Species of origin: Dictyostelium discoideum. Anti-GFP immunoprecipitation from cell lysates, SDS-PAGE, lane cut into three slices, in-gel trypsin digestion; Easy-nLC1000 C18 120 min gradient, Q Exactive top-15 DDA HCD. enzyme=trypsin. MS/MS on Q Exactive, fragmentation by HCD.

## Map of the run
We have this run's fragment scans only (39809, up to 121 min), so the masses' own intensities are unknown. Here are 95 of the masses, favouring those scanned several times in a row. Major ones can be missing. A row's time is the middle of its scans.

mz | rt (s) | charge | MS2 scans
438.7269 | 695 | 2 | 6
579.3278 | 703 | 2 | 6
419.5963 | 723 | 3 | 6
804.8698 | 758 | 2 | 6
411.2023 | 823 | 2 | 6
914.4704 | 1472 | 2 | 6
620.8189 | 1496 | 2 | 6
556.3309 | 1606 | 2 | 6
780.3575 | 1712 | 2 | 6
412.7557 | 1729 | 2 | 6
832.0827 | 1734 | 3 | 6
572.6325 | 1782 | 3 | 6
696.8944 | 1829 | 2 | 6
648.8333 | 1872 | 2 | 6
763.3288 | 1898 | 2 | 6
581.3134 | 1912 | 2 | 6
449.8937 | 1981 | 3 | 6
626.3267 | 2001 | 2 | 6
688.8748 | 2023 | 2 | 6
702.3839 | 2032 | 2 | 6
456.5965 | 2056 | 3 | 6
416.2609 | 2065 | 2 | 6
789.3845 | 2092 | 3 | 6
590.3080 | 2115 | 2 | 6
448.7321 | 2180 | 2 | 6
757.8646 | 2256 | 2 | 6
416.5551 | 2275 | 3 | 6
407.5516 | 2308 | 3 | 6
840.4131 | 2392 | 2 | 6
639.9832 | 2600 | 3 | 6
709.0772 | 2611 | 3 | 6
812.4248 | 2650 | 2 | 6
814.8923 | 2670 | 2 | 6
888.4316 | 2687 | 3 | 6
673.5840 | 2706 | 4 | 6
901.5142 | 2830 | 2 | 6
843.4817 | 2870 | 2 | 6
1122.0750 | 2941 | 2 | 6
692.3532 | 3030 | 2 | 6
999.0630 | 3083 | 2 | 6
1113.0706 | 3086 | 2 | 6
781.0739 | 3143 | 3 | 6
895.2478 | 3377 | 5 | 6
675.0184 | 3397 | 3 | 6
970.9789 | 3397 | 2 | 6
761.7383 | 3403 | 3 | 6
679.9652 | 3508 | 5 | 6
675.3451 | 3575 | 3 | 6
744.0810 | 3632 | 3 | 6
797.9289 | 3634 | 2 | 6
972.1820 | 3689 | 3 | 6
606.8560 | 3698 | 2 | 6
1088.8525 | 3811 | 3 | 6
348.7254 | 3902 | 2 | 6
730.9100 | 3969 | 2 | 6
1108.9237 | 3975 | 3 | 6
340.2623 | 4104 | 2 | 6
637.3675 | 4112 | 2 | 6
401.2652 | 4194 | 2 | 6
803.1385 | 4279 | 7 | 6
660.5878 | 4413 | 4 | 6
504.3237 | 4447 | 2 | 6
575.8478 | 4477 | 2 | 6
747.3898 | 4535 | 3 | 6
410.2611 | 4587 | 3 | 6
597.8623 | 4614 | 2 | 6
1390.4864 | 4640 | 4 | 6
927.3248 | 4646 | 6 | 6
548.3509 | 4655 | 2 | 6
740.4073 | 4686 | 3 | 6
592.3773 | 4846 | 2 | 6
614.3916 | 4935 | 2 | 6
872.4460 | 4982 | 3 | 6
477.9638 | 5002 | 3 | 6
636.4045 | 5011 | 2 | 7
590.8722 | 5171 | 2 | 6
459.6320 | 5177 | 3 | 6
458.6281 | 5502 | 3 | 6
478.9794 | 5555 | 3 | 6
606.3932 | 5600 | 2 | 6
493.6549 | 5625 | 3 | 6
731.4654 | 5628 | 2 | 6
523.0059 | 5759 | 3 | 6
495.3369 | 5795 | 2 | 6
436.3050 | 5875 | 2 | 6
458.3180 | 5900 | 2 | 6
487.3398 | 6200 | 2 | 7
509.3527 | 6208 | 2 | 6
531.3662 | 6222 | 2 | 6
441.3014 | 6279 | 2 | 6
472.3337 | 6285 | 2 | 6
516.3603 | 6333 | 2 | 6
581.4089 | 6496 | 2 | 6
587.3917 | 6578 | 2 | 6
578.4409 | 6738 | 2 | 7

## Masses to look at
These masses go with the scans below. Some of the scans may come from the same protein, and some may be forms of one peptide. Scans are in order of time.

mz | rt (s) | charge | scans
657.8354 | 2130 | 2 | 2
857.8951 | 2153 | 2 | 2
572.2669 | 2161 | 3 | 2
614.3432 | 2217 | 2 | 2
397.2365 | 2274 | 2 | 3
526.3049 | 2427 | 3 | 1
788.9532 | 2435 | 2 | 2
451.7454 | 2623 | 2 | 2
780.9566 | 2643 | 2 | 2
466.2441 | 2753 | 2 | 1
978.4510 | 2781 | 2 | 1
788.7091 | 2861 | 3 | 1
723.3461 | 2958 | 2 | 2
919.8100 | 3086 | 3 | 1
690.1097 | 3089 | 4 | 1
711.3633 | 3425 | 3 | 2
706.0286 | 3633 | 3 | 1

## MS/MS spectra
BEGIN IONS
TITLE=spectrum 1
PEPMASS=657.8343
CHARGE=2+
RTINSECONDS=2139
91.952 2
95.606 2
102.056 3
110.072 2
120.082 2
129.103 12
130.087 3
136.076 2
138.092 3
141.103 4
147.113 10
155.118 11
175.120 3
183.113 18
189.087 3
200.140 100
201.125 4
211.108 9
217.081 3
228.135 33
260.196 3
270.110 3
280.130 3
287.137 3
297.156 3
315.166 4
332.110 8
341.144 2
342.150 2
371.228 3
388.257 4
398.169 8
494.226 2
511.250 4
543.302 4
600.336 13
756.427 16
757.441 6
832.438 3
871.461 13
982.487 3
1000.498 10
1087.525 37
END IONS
Ion assignments: 200.14 (a2); 1087.53 (y10); 228.14 (b2); 183.11 (internal LS-H2O); 756.43 (y7); 600.34 (y5); 871.46 (y8); 129.10 (y1-H2O); 1000.50 (y9); 147.11 (y1); 211.11 (b2-NH3); 332.11 (internal SED); 398.17 (internal GPDQ); 388.26 (y3); 315.17 (b3); 201.13 (internal LS); 130.09 (y1-NH3); 297.16 (b3-H2O); 102.06 (imm E); 217.08 (internal SE); 270.11 (internal GPD); 982.49 (y9-H2O); 371.23 (y3-NH3); 189.09 (internal SE-CO); 260.20 (y2); 341.14 (internal PDQ)
Candidates:
  NLSEDVGPDQLK | 99%
Source protein: Polyadenylate-binding protein 1-A (pabpc1A, Q54BM2)

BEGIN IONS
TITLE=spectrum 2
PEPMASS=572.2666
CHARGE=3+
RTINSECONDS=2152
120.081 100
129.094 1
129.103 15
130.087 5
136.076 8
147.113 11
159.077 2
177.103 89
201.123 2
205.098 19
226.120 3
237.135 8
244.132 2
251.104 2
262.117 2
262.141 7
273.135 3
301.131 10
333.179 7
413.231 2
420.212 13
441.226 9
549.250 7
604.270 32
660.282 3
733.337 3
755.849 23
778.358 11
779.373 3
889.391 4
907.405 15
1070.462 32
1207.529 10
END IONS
Ion assignments: 120.08 (imm F); 177.10 (a2); 604.27 (y10^2); 1070.46 (y9); 755.85 (y13^2); 205.10 (b2); 129.10 (y1-H2O); 907.41 (y8); 420.21 (y4); 778.36 (y7); 147.11 (y1); 301.13 (internal HY); 1207.53 (y10); 441.23 (internal GFVH); 136.08 (imm Y); 237.14 (internal VH); 262.14 (y2); 549.25 (y5); 333.18 (y3); 130.09 (y1-NH3); 889.39 (y8-H2O); 660.28 (y6-NH3); 273.14 (internal HY-CO); 244.13 (y2-H2O); 262.12 (b3); 159.08 (internal SA)
Candidates:
  GFGFVHYETQESADK | 99%
Source protein: Polyadenylate-binding protein 1-A (pabpc1A, Q54BM2)

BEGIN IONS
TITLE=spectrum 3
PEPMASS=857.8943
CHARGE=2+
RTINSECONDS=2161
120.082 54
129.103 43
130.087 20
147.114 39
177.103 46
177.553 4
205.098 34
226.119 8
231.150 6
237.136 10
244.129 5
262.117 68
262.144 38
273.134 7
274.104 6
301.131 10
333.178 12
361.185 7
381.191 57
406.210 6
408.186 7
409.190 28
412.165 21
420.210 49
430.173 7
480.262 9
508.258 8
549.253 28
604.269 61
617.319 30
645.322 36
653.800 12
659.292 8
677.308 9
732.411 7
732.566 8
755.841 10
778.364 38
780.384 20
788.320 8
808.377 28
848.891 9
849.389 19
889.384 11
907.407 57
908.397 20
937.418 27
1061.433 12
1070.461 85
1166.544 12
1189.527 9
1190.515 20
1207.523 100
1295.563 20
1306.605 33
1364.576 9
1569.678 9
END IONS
Same neutral mass as scan 2, in a different charge state and at about the same time. Shared peaks include scan 2's y4, y5, y7, y8, y9, y10, y10^2 and y13^2.
Ion assignments: 1207.52 (y10); 1070.46 (y9); 262.12 (b3); 604.27 (y10^2); 381.19 (a4); 907.41 (y8); 120.08 (imm F); 420.21 (y4); 177.10 (a2); 129.10 (y1-H2O); 147.11 (y1); 262.14 (y2); 778.36 (y7); 645.32 (b6); 205.10 (b2); 1306.61 (y11); 617.32 (a6); 549.25 (y5); 409.19 (b4); 808.38 (b7); 937.42 (b8); 412.17 (internal HYE-H2O); 780.38 (a7); 130.09 (y1-NH3); 1295.56 (b11); 1190.52 (y10-NH3); 849.39 (prec-NH3^2); 333.18 (y3); 1166.54 (b10); 653.80 (y11^2); 889.38 (y8-H2O); 755.84 (y13^2); 301.13 (internal HY); 237.14 (internal VH); 1364.58 (b12-H2O); 1189.53 (y10-H2O); 848.89 (prec-H2O^2); 677.31 (y6); 480.26 (a5); 659.29 (y6-H2O); 508.26 (b5); 273.13 (internal HY-CO); 430.17 (internal HYE); 274.10 (internal SAD); 244.13 (y2-H2O)
Candidates:
  GFGFVHYETQESADK | 99%
Source protein: Polyadenylate-binding protein 1-A (pabpc1A, Q54BM2)

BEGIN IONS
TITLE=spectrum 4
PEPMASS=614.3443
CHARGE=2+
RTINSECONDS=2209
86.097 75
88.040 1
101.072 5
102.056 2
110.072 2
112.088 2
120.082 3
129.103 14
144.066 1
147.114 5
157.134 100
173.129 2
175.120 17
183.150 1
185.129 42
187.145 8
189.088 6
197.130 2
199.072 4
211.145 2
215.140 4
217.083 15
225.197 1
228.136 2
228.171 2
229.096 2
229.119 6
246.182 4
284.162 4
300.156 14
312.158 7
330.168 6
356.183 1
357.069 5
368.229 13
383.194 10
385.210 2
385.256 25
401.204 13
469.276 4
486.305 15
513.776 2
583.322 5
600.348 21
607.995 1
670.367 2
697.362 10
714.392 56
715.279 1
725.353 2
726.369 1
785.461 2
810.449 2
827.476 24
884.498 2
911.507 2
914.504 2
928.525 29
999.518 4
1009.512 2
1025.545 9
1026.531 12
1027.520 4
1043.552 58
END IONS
Ion assignments: 157.13 (a2); 86.10 (imm L/I); 1043.55 (y9); 714.39 (y6); 185.13 (b2); 928.53 (y8); 385.26 (y3); 827.48 (y7); 600.35 (y5); 175.12 (y1); 486.31 (y4); 217.08 (internal DT); 300.16 (b3); 401.20 (b4); 368.23 (y3-NH3); 1026.53 (y9-NH3); 697.36 (y6-NH3); 383.19 (b4-H2O); 1025.55 (y9-H2O); 187.15 (internal TL-CO); 312.16 (internal LDT-H2O); 229.12 (internal LD); 330.17 (internal LDT); 189.09 (internal DT-CO); 583.32 (y5-NH3); 215.14 (internal TL); 469.28 (y4-NH3); 199.07 (internal DT-H2O); 810.45 (y7-NH3); 197.13 (internal TL-H2O); 229.10 (internal NN); 211.15 (internal PI); 725.35 (b7-NH3); 112.09 (imm R-NH3); 228.14 (internal LN); 183.15 (internal PI-CO); 88.04 (imm D)
Candidates:
  ALDTLNNTPIR | 99%
Source protein: Polyadenylate-binding protein 1-A (pabpc1A, Q54BM2)

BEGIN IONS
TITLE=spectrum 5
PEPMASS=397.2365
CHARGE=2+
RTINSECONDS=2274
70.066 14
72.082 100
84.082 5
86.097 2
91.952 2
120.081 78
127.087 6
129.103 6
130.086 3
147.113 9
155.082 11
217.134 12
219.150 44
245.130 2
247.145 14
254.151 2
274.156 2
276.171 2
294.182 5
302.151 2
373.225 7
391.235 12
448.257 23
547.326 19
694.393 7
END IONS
Ion assignments: 72.08 (imm V); 120.08 (imm F); 219.15 (a2); 448.26 (y4); 547.33 (y5); 70.07 (imm P); 247.15 (b2); 217.13 (internal PF-CO); 391.24 (y3); 155.08 (internal GP); 147.11 (y1); 694.39 (y6); 373.23 (y3-H2O); 129.10 (y1-H2O); 127.09 (internal GP-CO); 294.18 (y2); 84.08 (imm K-NH3); 130.09 (y1-NH3); 302.15 (internal GPF); 254.15 (internal VGP); 245.13 (internal PF); 276.17 (y2-H2O)
Candidates:
  VFVGPFK | 99%
Source protein: Polyadenylate-binding protein 1-A (pabpc1A, Q54BM2)

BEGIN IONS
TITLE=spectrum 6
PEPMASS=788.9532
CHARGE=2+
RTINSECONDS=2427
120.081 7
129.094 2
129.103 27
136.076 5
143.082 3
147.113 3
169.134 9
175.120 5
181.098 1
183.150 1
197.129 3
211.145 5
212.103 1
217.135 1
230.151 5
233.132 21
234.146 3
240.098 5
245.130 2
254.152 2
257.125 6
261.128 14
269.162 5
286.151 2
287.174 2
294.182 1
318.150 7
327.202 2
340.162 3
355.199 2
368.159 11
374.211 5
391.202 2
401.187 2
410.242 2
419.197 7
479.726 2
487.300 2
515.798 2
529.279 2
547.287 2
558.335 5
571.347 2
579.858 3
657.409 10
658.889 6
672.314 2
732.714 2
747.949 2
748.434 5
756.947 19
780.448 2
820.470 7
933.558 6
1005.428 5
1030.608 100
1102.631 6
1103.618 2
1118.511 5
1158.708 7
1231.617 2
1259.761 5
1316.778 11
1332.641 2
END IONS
Ion assignments: 1030.61 (y9); 233.13 (a2); 756.95 (prec-CH4SO^2); 261.13 (b2); 1316.78 (y12); 657.41 (y6); 419.20 (b4); 1158.71 (y10); 318.15 (b3); 820.47 (y7); 933.56 (y8); 658.89 (y12^2); 558.34 (y5); 230.15 (internal TK); 175.12 (y1); 1259.76 (y11); 269.16 (internal GTK-H2O); 374.21 (y3); 136.08 (imm Y); 211.15 (internal PL); 197.13 (b2-CH4SO); 579.86 (y10^2); 780.45 (prec-NH3^2); 355.20 (b4-CH4SO); 529.28 (b5-H2O); 287.17 (internal GTK); 254.15 (b3-CH4SO); 401.19 (b4-H2O); 286.15 (y2-NH3); 515.80 (y9^2); 571.35 (y10-NH3^2); 547.29 (b5); 487.30 (y4); 391.20 (a4); 327.20 (internal TKP); 183.15 (internal PL-CO)
Candidates:
  M[Oxidation]IGTKPLYVALAQR | 99%
Source protein: Polyadenylate-binding protein 1-A (pabpc1A, Q54BM2)

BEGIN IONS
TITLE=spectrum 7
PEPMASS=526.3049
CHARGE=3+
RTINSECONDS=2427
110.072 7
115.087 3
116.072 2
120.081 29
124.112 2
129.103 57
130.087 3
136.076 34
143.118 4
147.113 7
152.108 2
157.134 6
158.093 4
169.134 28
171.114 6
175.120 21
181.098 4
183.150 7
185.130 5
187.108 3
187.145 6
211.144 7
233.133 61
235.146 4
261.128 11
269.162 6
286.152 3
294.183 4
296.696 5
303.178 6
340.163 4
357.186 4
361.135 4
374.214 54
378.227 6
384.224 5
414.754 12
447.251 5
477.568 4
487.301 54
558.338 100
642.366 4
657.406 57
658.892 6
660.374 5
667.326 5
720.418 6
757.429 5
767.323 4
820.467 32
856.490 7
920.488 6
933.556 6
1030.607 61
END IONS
Same neutral mass as scan 6, in a different charge state and at about the same time. The peaks in common include that scan's y3, y4, y5, y6, y7, y8, y9 and y12^2.
Ion assignments: 558.34 (y5); 233.13 (a2); 1030.61 (y9); 657.41 (y6); 374.21 (y3); 487.30 (y4); 136.08 (imm Y); 820.47 (y7); 175.12 (y1); 261.13 (b2); 211.14 (internal PL); 856.49 (b8-CH4SO); 183.15 (internal PL-CO); 171.11 (internal IG); 303.18 (y2); 157.13 (internal AL-CO); 933.56 (y8); 658.89 (y12^2); 920.49 (b8); 185.13 (internal AL); 757.43 (b7); 384.22 (internal GTKP); 143.12 (internal IG-CO); 357.19 (y3-NH3); 158.09 (y1-NH3); 286.15 (y2-NH3)
Candidates:
  M[Oxidation]IGTKPLYVALAQR | 99%
Source protein: Polyadenylate-binding protein 1-A (pabpc1A, Q54BM2)

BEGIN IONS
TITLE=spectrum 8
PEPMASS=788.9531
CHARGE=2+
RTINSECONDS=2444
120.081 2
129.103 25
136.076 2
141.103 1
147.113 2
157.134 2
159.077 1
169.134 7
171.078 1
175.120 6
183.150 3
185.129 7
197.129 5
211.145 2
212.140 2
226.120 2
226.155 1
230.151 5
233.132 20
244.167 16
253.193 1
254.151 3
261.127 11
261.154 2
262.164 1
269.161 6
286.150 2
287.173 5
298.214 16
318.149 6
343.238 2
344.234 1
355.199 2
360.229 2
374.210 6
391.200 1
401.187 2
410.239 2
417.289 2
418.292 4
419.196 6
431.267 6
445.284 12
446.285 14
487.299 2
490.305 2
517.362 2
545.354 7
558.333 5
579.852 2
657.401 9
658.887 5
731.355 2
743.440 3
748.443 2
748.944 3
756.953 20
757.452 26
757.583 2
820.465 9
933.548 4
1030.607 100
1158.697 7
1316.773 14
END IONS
The same precursor as scan 6 and at about the same time. Shared peaks include scan 6's y6, y7, y8, y9, y10, y10^2, y12 and y12^2.
Ion assignments: 1030.61 (y9); 233.13 (a2); 1316.77 (y12); 261.13 (b2); 820.47 (y7); 657.40 (y6); 1158.70 (y10); 185.13 (internal AL); 269.16 (internal GTK-H2O); 374.21 (y3); 419.20 (b4); 175.12 (y1); 318.15 (b3); 230.15 (internal TK); 558.33 (y5); 287.17 (internal GTK); 197.13 (b2-CH4SO); 658.89 (y12^2); 933.55 (y8); 183.15 (internal PL-CO); 254.15 (b3-CH4SO); 136.08 (imm Y); 211.15 (internal PL); 355.20 (b4-CH4SO); 579.85 (y10^2); 157.13 (internal AL-CO); 212.14 (internal TK-H2O); 401.19 (b4-H2O); 487.30 (y4); 286.15 (y2-NH3); 391.20 (a4); 226.16 (internal KP); 159.08 (internal GT)
Candidates:
  M[Oxidation]IGTKPLYVALAQR | 99%
Source protein: Polyadenylate-binding protein 1-A (pabpc1A, Q54BM2)

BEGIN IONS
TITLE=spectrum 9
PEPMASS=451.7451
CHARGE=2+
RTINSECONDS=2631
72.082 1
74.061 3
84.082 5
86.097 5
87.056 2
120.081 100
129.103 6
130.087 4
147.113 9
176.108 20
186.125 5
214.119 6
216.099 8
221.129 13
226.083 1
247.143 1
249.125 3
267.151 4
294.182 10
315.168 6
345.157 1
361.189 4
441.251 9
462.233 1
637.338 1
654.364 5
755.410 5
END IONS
Ion assignments: 120.08 (imm F); 221.13 (a2); 294.18 (y2); 441.25 (y3); 147.11 (y1); 216.10 (internal TN); 214.12 (internal NV); 129.10 (y1-H2O); 315.17 (internal TNV); 755.41 (y6); 186.13 (internal NV-CO); 654.36 (y5); 84.08 (imm K-NH3); 130.09 (y1-NH3); 361.19 (internal NVF); 249.13 (b2); 74.06 (imm T); 87.06 (imm N); 637.34 (y5-NH3); 345.16 (b3-H2O); 72.08 (imm V); 462.23 (b4); 247.14 (internal VF)
Candidates:
  FTNVFFK | 99%
Source protein: Polyadenylate-binding protein 1-A (pabpc1A, Q54BM2)

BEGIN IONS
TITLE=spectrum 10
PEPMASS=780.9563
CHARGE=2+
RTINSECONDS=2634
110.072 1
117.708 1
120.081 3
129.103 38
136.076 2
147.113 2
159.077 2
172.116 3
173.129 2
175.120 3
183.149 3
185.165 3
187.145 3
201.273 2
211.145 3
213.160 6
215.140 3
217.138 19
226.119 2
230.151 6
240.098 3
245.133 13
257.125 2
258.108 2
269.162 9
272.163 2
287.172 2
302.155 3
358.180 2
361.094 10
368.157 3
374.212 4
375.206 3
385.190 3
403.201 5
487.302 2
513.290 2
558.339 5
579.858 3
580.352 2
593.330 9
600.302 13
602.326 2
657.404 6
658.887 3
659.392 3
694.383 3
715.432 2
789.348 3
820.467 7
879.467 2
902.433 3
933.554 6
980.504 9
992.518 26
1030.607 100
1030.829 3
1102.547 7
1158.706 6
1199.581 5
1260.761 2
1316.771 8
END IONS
Against scan 8, the neutral mass is about 15.99 Da lighter. The peaks in common include that scan's y6, y7, y8, y9, y10, y10^2, y12 and y12^2. Moved by the same mass: scan 8's b2 to 245.13, b3 to 302.16, b4 to 403.20.
Ion assignments: 1030.61 (y9); 217.14 (a2); 245.13 (b2); 269.16 (internal GTK-H2O); 1316.77 (y12); 820.47 (y7); 1158.71 (y10); 657.40 (y6); 230.15 (internal TK); 933.55 (y8); 403.20 (b4); 558.34 (y5); 374.21 (y3); 175.12 (y1); 375.21 (a4); 579.86 (y10^2); 302.16 (b3); 385.19 (b4-H2O); 659.39 (y12^2 M+1); 658.89 (y12^2); 211.15 (internal PL); 183.15 (internal PL-CO); 287.17 (internal GTK); 136.08 (imm Y); 272.16 (internal IGT); 513.29 (b5-H2O); 715.43 (y13^2); 159.08 (internal GT); 487.30 (y4)
Candidates:
  MIGTKPLYVALAQR | 99%
Source protein: Polyadenylate-binding protein 1-A (pabpc1A, Q54BM2)

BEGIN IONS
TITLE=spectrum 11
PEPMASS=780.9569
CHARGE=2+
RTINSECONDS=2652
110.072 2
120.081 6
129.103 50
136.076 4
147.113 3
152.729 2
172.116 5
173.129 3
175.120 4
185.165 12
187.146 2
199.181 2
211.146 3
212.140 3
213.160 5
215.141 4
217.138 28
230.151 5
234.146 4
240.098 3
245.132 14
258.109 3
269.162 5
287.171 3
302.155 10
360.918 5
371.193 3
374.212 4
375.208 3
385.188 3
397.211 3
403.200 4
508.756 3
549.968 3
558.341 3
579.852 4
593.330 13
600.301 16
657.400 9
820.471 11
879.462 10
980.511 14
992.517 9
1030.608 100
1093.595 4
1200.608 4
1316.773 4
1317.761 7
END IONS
The same precursor as scan 10 and at about the same time. Recurring here: scan 10's y1, y3, y5, y6, y7, y9, y10^2 and y12.
Ion assignments: 1030.61 (y9); 217.14 (a2); 245.13 (b2); 820.47 (y7); 302.16 (b3); 657.40 (y6); 269.16 (internal GTK-H2O); 230.15 (internal TK); 1316.77 (y12); 403.20 (b4); 175.12 (y1); 136.08 (imm Y); 374.21 (y3); 579.85 (y10^2); 375.21 (a4); 211.15 (internal PL); 558.34 (y5); 385.19 (b4-H2O); 287.17 (internal GTK); 212.14 (internal TK-H2O)
Candidates:
  MIGTKPLYVALAQR | 99%
Source protein: Polyadenylate-binding protein 1-A (pabpc1A, Q54BM2)
Another precursor seems to contribute: VLEQLTGQTPVYSK (2+, m/z 781.93): 147.11 (y1); 213.16 (b2); 234.15 (y2); 397.21 (y3); 593.33 (y5); 879.46 (y8); 980.51 (y9); 1093.60 (y10)

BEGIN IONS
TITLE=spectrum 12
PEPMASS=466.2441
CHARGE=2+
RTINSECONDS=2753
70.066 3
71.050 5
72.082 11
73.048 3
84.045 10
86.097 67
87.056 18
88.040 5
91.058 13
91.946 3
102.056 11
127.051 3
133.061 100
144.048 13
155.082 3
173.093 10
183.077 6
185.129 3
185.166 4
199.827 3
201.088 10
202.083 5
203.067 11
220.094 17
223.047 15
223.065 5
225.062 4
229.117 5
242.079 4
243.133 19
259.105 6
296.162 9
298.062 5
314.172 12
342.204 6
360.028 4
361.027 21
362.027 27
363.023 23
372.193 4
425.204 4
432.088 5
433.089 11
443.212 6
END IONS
Ion assignments: 133.06 (y1); 86.10 (imm L/I); 243.13 (internal LE); 87.06 (imm N); 220.09 (y2); 314.17 (b3); 72.08 (imm V); 203.07 (y2-NH3); 102.06 (a1); 201.09 (b2); 84.05 (imm E-H2O); 173.09 (a2); 296.16 (b3-H2O); 183.08 (b2-H2O); 342.20 (internal LEV); 259.11 (y3-H2O); 443.21 (b4); 202.08 (y2-H2O); 229.12 (internal EV); 372.19 (y4-H2O); 425.20 (b4-H2O); 185.13 (internal AL)
Candidates:
  EALEVLGSN | 99%
Source protein: Polyadenylate-binding protein 1-A (pabpc1A, Q54BM2)

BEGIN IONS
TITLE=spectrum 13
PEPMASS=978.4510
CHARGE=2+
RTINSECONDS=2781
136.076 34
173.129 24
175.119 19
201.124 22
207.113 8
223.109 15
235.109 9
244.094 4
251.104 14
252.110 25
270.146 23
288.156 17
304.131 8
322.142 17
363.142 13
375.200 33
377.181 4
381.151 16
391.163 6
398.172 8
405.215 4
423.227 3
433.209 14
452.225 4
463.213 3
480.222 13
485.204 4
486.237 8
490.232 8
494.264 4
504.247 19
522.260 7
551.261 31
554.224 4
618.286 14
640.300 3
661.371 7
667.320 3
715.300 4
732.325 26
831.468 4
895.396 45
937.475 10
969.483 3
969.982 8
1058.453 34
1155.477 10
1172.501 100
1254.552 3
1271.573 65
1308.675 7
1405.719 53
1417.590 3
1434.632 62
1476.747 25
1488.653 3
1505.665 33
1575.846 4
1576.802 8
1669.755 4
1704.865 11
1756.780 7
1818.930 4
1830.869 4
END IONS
Ion assignments: 1172.50 (y10); 1271.57 (y11); 1434.63 (y12); 895.40 (y8); 1058.45 (y9); 136.08 (imm Y); 1505.67 (y13); 375.20 (y3); 732.33 (y7); 173.13 (a2); 270.15 (b3-H2O); 201.12 (b2); 504.25 (b5-H2O); 175.12 (y1); 322.14 (internal SYA); 288.16 (b3); 223.11 (internal SY-CO); 433.21 (b4-H2O); 251.10 (internal SY); 618.29 (y6); 1155.48 (y10-NH3); 235.11 (internal YA); 490.23 (y4); 398.17 (internal YAY); 304.13 (internal SYA-H2O); 207.11 (internal YA-CO); 522.26 (b5); 494.26 (a5); 244.09 (internal GAD); 715.30 (y7-NH3); 377.18 (internal YVN); 485.20 (internal SYAY); 1417.59 (y12-NH3); 1254.55 (y11-NH3); 1488.65 (y13-NH3); 667.32 (b6-H2O)
Candidates:
  SLSYAYVNYYNGADAER | 99%
Source protein: Polyadenylate-binding protein 1-A (pabpc1A, Q54BM2)

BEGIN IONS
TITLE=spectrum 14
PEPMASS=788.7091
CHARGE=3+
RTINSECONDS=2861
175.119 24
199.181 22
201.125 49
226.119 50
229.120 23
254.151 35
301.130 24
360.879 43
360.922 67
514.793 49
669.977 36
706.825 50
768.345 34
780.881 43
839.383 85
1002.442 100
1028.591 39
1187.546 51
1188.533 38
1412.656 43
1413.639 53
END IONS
Ion assignments: 1002.44 (y8); 839.38 (y7); 226.12 (internal QP); 706.83 (y12^2); 1412.66 (y12); 254.15 (internal PVG); 768.35 (y6); 301.13 (b2); 175.12 (y1)
Candidates:
  NWNGQPVGVPQGQYANMNYAR | 90%
Source protein: Polyadenylate-binding protein 1-A (pabpc1A, Q54BM2)

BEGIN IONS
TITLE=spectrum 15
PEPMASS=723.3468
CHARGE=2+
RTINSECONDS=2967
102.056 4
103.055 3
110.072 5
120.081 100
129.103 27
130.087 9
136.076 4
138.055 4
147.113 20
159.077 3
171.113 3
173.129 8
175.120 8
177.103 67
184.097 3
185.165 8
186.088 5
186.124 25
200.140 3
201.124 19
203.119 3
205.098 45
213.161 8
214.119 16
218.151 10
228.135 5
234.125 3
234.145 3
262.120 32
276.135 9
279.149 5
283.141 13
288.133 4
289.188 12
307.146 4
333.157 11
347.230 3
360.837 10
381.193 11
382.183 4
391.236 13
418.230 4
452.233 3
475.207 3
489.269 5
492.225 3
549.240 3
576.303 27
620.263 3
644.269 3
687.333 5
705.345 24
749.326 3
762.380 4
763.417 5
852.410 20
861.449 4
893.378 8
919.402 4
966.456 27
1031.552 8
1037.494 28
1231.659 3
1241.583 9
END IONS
Ion assignments: 120.08 (imm F); 177.10 (a2); 205.10 (b2); 262.12 (b3); 1037.49 (y10); 576.30 (y6); 129.10 (y1-H2O); 966.46 (y9); 705.35 (y7); 147.11 (y1); 852.41 (y8); 201.12 (y2-NH3); 289.19 (y3); 333.16 (internal FAN); 218.15 (y2); 276.14 (internal GFA); 130.09 (y1-NH3); 1241.58 (y12); 489.27 (y5); 186.09 (internal AN); 687.33 (y7-H2O); 418.23 (y4); 102.06 (imm E); 159.08 (internal SA); 200.14 (y2-H2O); 234.13 (a3)
Candidates:
  GFGFANFESAEAAK | 99%
Source protein: Polyadenylate-binding protein 1-A (pabpc1A, Q54BM2)

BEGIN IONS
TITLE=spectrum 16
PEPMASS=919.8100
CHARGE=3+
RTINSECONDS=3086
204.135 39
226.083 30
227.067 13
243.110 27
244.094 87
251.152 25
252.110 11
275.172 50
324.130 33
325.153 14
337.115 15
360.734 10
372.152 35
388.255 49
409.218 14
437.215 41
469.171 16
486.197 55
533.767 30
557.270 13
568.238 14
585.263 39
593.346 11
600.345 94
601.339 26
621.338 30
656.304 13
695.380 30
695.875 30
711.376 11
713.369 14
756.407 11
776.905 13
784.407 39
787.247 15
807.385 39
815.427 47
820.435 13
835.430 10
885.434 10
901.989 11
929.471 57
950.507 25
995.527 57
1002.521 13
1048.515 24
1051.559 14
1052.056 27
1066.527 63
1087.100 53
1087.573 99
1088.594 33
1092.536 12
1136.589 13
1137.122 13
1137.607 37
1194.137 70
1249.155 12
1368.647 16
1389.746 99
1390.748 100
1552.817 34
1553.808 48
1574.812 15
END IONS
Ion assignments: 1390.75 (y13 M+1); 1389.75 (y13); 600.35 (y6); 244.09 (b2); 1066.53 (y10); 929.47 (y9); 486.20 (b4); 275.17 (y3); 388.26 (y4); 1553.81 (y14 M+1); 815.43 (y8); 437.22 (internal LGEH); 585.26 (b5); 204.14 (y2); 372.15 (b3); 1552.82 (y14); 324.13 (internal GEH); 533.77 (y10^2); 226.08 (b2-H2O); 695.38 (y13^2); 1052.06 (y19^2 M+1); 243.11 (internal QN); 251.15 (internal HL); 1048.52 (y10-H2O); 1368.65 (b12); 469.17 (b4-NH3); 568.24 (b5-NH3); 1051.56 (y19^2); 656.30 (b6); 776.91 (y14^2); 557.27 (a5); 227.07 (b2-NH3); 1249.16 (y23-NH3^2); 901.99 (y16^2); 252.11 (internal HN); 711.38 (y7-NH3)
Candidates:
  DQQNVALGEHLYPLIHNSQPDLAGK | 99%
Source protein: Polyadenylate-binding protein 1-A (pabpc1A, Q54BM2)

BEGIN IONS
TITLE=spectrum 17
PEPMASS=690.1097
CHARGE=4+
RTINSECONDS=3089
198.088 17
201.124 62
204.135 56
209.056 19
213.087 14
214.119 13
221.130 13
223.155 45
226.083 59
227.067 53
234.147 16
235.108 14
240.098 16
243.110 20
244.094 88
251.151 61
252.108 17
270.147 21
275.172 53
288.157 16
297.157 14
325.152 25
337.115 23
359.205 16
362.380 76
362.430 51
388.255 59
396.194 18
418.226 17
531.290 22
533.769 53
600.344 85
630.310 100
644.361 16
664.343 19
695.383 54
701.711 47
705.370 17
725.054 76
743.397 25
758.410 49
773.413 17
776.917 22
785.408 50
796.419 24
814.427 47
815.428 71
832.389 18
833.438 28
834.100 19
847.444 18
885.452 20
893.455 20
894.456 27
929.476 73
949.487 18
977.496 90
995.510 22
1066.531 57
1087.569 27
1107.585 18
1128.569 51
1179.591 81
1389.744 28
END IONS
Same neutral mass as scan 16, at another charge and at about the same time. Shared peaks include that scan's y6, y8, y9, y10, y10^2, y13, y13^2 and y14^2.
Ion assignments: 244.09 (b2); 600.34 (y6); 1179.59 (y11); 725.05 (y20^3); 929.48 (y9); 815.43 (y8); 251.15 (internal HL); 226.08 (b2-H2O); 388.26 (y4); 1066.53 (y10); 204.14 (y2); 695.38 (y13^2); 275.17 (y3); 533.77 (y10^2); 227.07 (b2-NH3); 223.16 (internal HL-CO); 833.44 (y15^2); 1389.74 (y13); 776.92 (y14^2); 893.46 (y16-NH3^2); 243.11 (internal QN); 252.11 (internal HN); 213.09 (internal PD); 214.12 (internal NV)
Candidates:
  DQQNVALGEHLYPLIHNSQPDLAGK | 99%
Source protein: Polyadenylate-binding protein 1-A (pabpc1A, Q54BM2)

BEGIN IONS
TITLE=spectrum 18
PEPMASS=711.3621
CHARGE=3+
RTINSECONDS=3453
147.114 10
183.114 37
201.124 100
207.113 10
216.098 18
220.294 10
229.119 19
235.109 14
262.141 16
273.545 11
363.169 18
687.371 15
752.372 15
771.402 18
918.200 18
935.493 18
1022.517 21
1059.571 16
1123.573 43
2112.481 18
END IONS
Ion assignments: 201.12 (a2); 1123.57 (y10); 1022.52 (y9); 229.12 (b2); 771.40 (y14^2); 363.17 (internal FSQ); 935.49 (y8); 216.10 (internal SQ); 262.14 (y2); 1059.57 (y10-CH4SO); 687.37 (y6-CH4SO); 235.11 (internal FS); 147.11 (y1); 207.11 (internal FS-CO)
Candidates:
  EVFSQFGTITSAIVM[Oxidation]KDDK | 90%
Source protein: Polyadenylate-binding protein 1-A (pabpc1A, Q54BM2)

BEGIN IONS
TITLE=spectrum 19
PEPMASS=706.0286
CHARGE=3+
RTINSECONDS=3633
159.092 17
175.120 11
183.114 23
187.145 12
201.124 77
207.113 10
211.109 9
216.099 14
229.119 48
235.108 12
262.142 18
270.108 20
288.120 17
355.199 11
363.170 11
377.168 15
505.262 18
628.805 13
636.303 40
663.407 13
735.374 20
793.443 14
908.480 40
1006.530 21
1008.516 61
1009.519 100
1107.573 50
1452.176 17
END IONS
Against scan 18, this peptide measures about 16.00 Da lighter. Recurring here: that scan's b2 and y2. Shifted by that mass: scan 18's y9 to 1006.53, y10 to 1107.57.
Ion assignments: 201.12 (a2); 1107.57 (y10); 229.12 (b2); 636.30 (y5); 1006.53 (y9); 735.37 (y6); 505.26 (y4); 262.14 (y2); 377.17 (y3); 216.10 (internal SQ); 235.11 (internal FS); 363.17 (internal FSQ); 207.11 (internal FS-CO); 211.11 (b2-H2O)
Candidates:
  EVFSQFGTITSAIVMKDDK | 90%
Source protein: Polyadenylate-binding protein 1-A (pabpc1A, Q54BM2)

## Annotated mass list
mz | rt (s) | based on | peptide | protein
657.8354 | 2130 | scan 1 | NLSEDVGPDQLK | pabpc1A
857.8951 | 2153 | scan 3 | GFGFVHYETQESADK | pabpc1A
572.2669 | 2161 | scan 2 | GFGFVHYETQESADK | pabpc1A
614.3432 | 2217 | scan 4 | ALDTLNNTPIR | pabpc1A
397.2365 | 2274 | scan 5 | VFVGPFK | pabpc1A
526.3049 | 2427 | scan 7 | M[Oxidation]IGTKPLYVALAQR | pabpc1A
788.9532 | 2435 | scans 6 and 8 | M[Oxidation]IGTKPLYVALAQR | pabpc1A
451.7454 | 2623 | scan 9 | FTNVFFK | pabpc1A
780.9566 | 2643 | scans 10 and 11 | MIGTKPLYVALAQR | pabpc1A
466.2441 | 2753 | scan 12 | EALEVLGSN | pabpc1A
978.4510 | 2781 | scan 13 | SLSYAYVNYYNGADAER | pabpc1A
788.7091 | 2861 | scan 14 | NWNGQPVGVPQGQYANMNYAR | pabpc1A
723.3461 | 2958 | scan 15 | GFGFANFESAEAAK | pabpc1A
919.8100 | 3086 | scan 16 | DQQNVALGEHLYPLIHNSQPDLAGK | pabpc1A
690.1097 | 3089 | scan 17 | DQQNVALGEHLYPLIHNSQPDLAGK | pabpc1A
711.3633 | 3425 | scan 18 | EVFSQFGTITSAIVM[Oxidation]KDDK | pabpc1A
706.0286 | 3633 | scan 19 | EVFSQFGTITSAIVMKDDK | pabpc1A

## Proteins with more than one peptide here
- Scans 1, 2, 3, 4, 5, 6, 7, 8, 9, 10, 11, 12, 13, 14, 15, 16, 17, 18 and 19: 12 peptides of Polyadenylate-binding protein 1-A (pabpc1A, Q54BM2). These scans cover residues 50-77, 139-153, 168-174, 187-205, 229-242, 302-320, 349-362, 417-437, 503-527 and 557-565 of its 565 residues.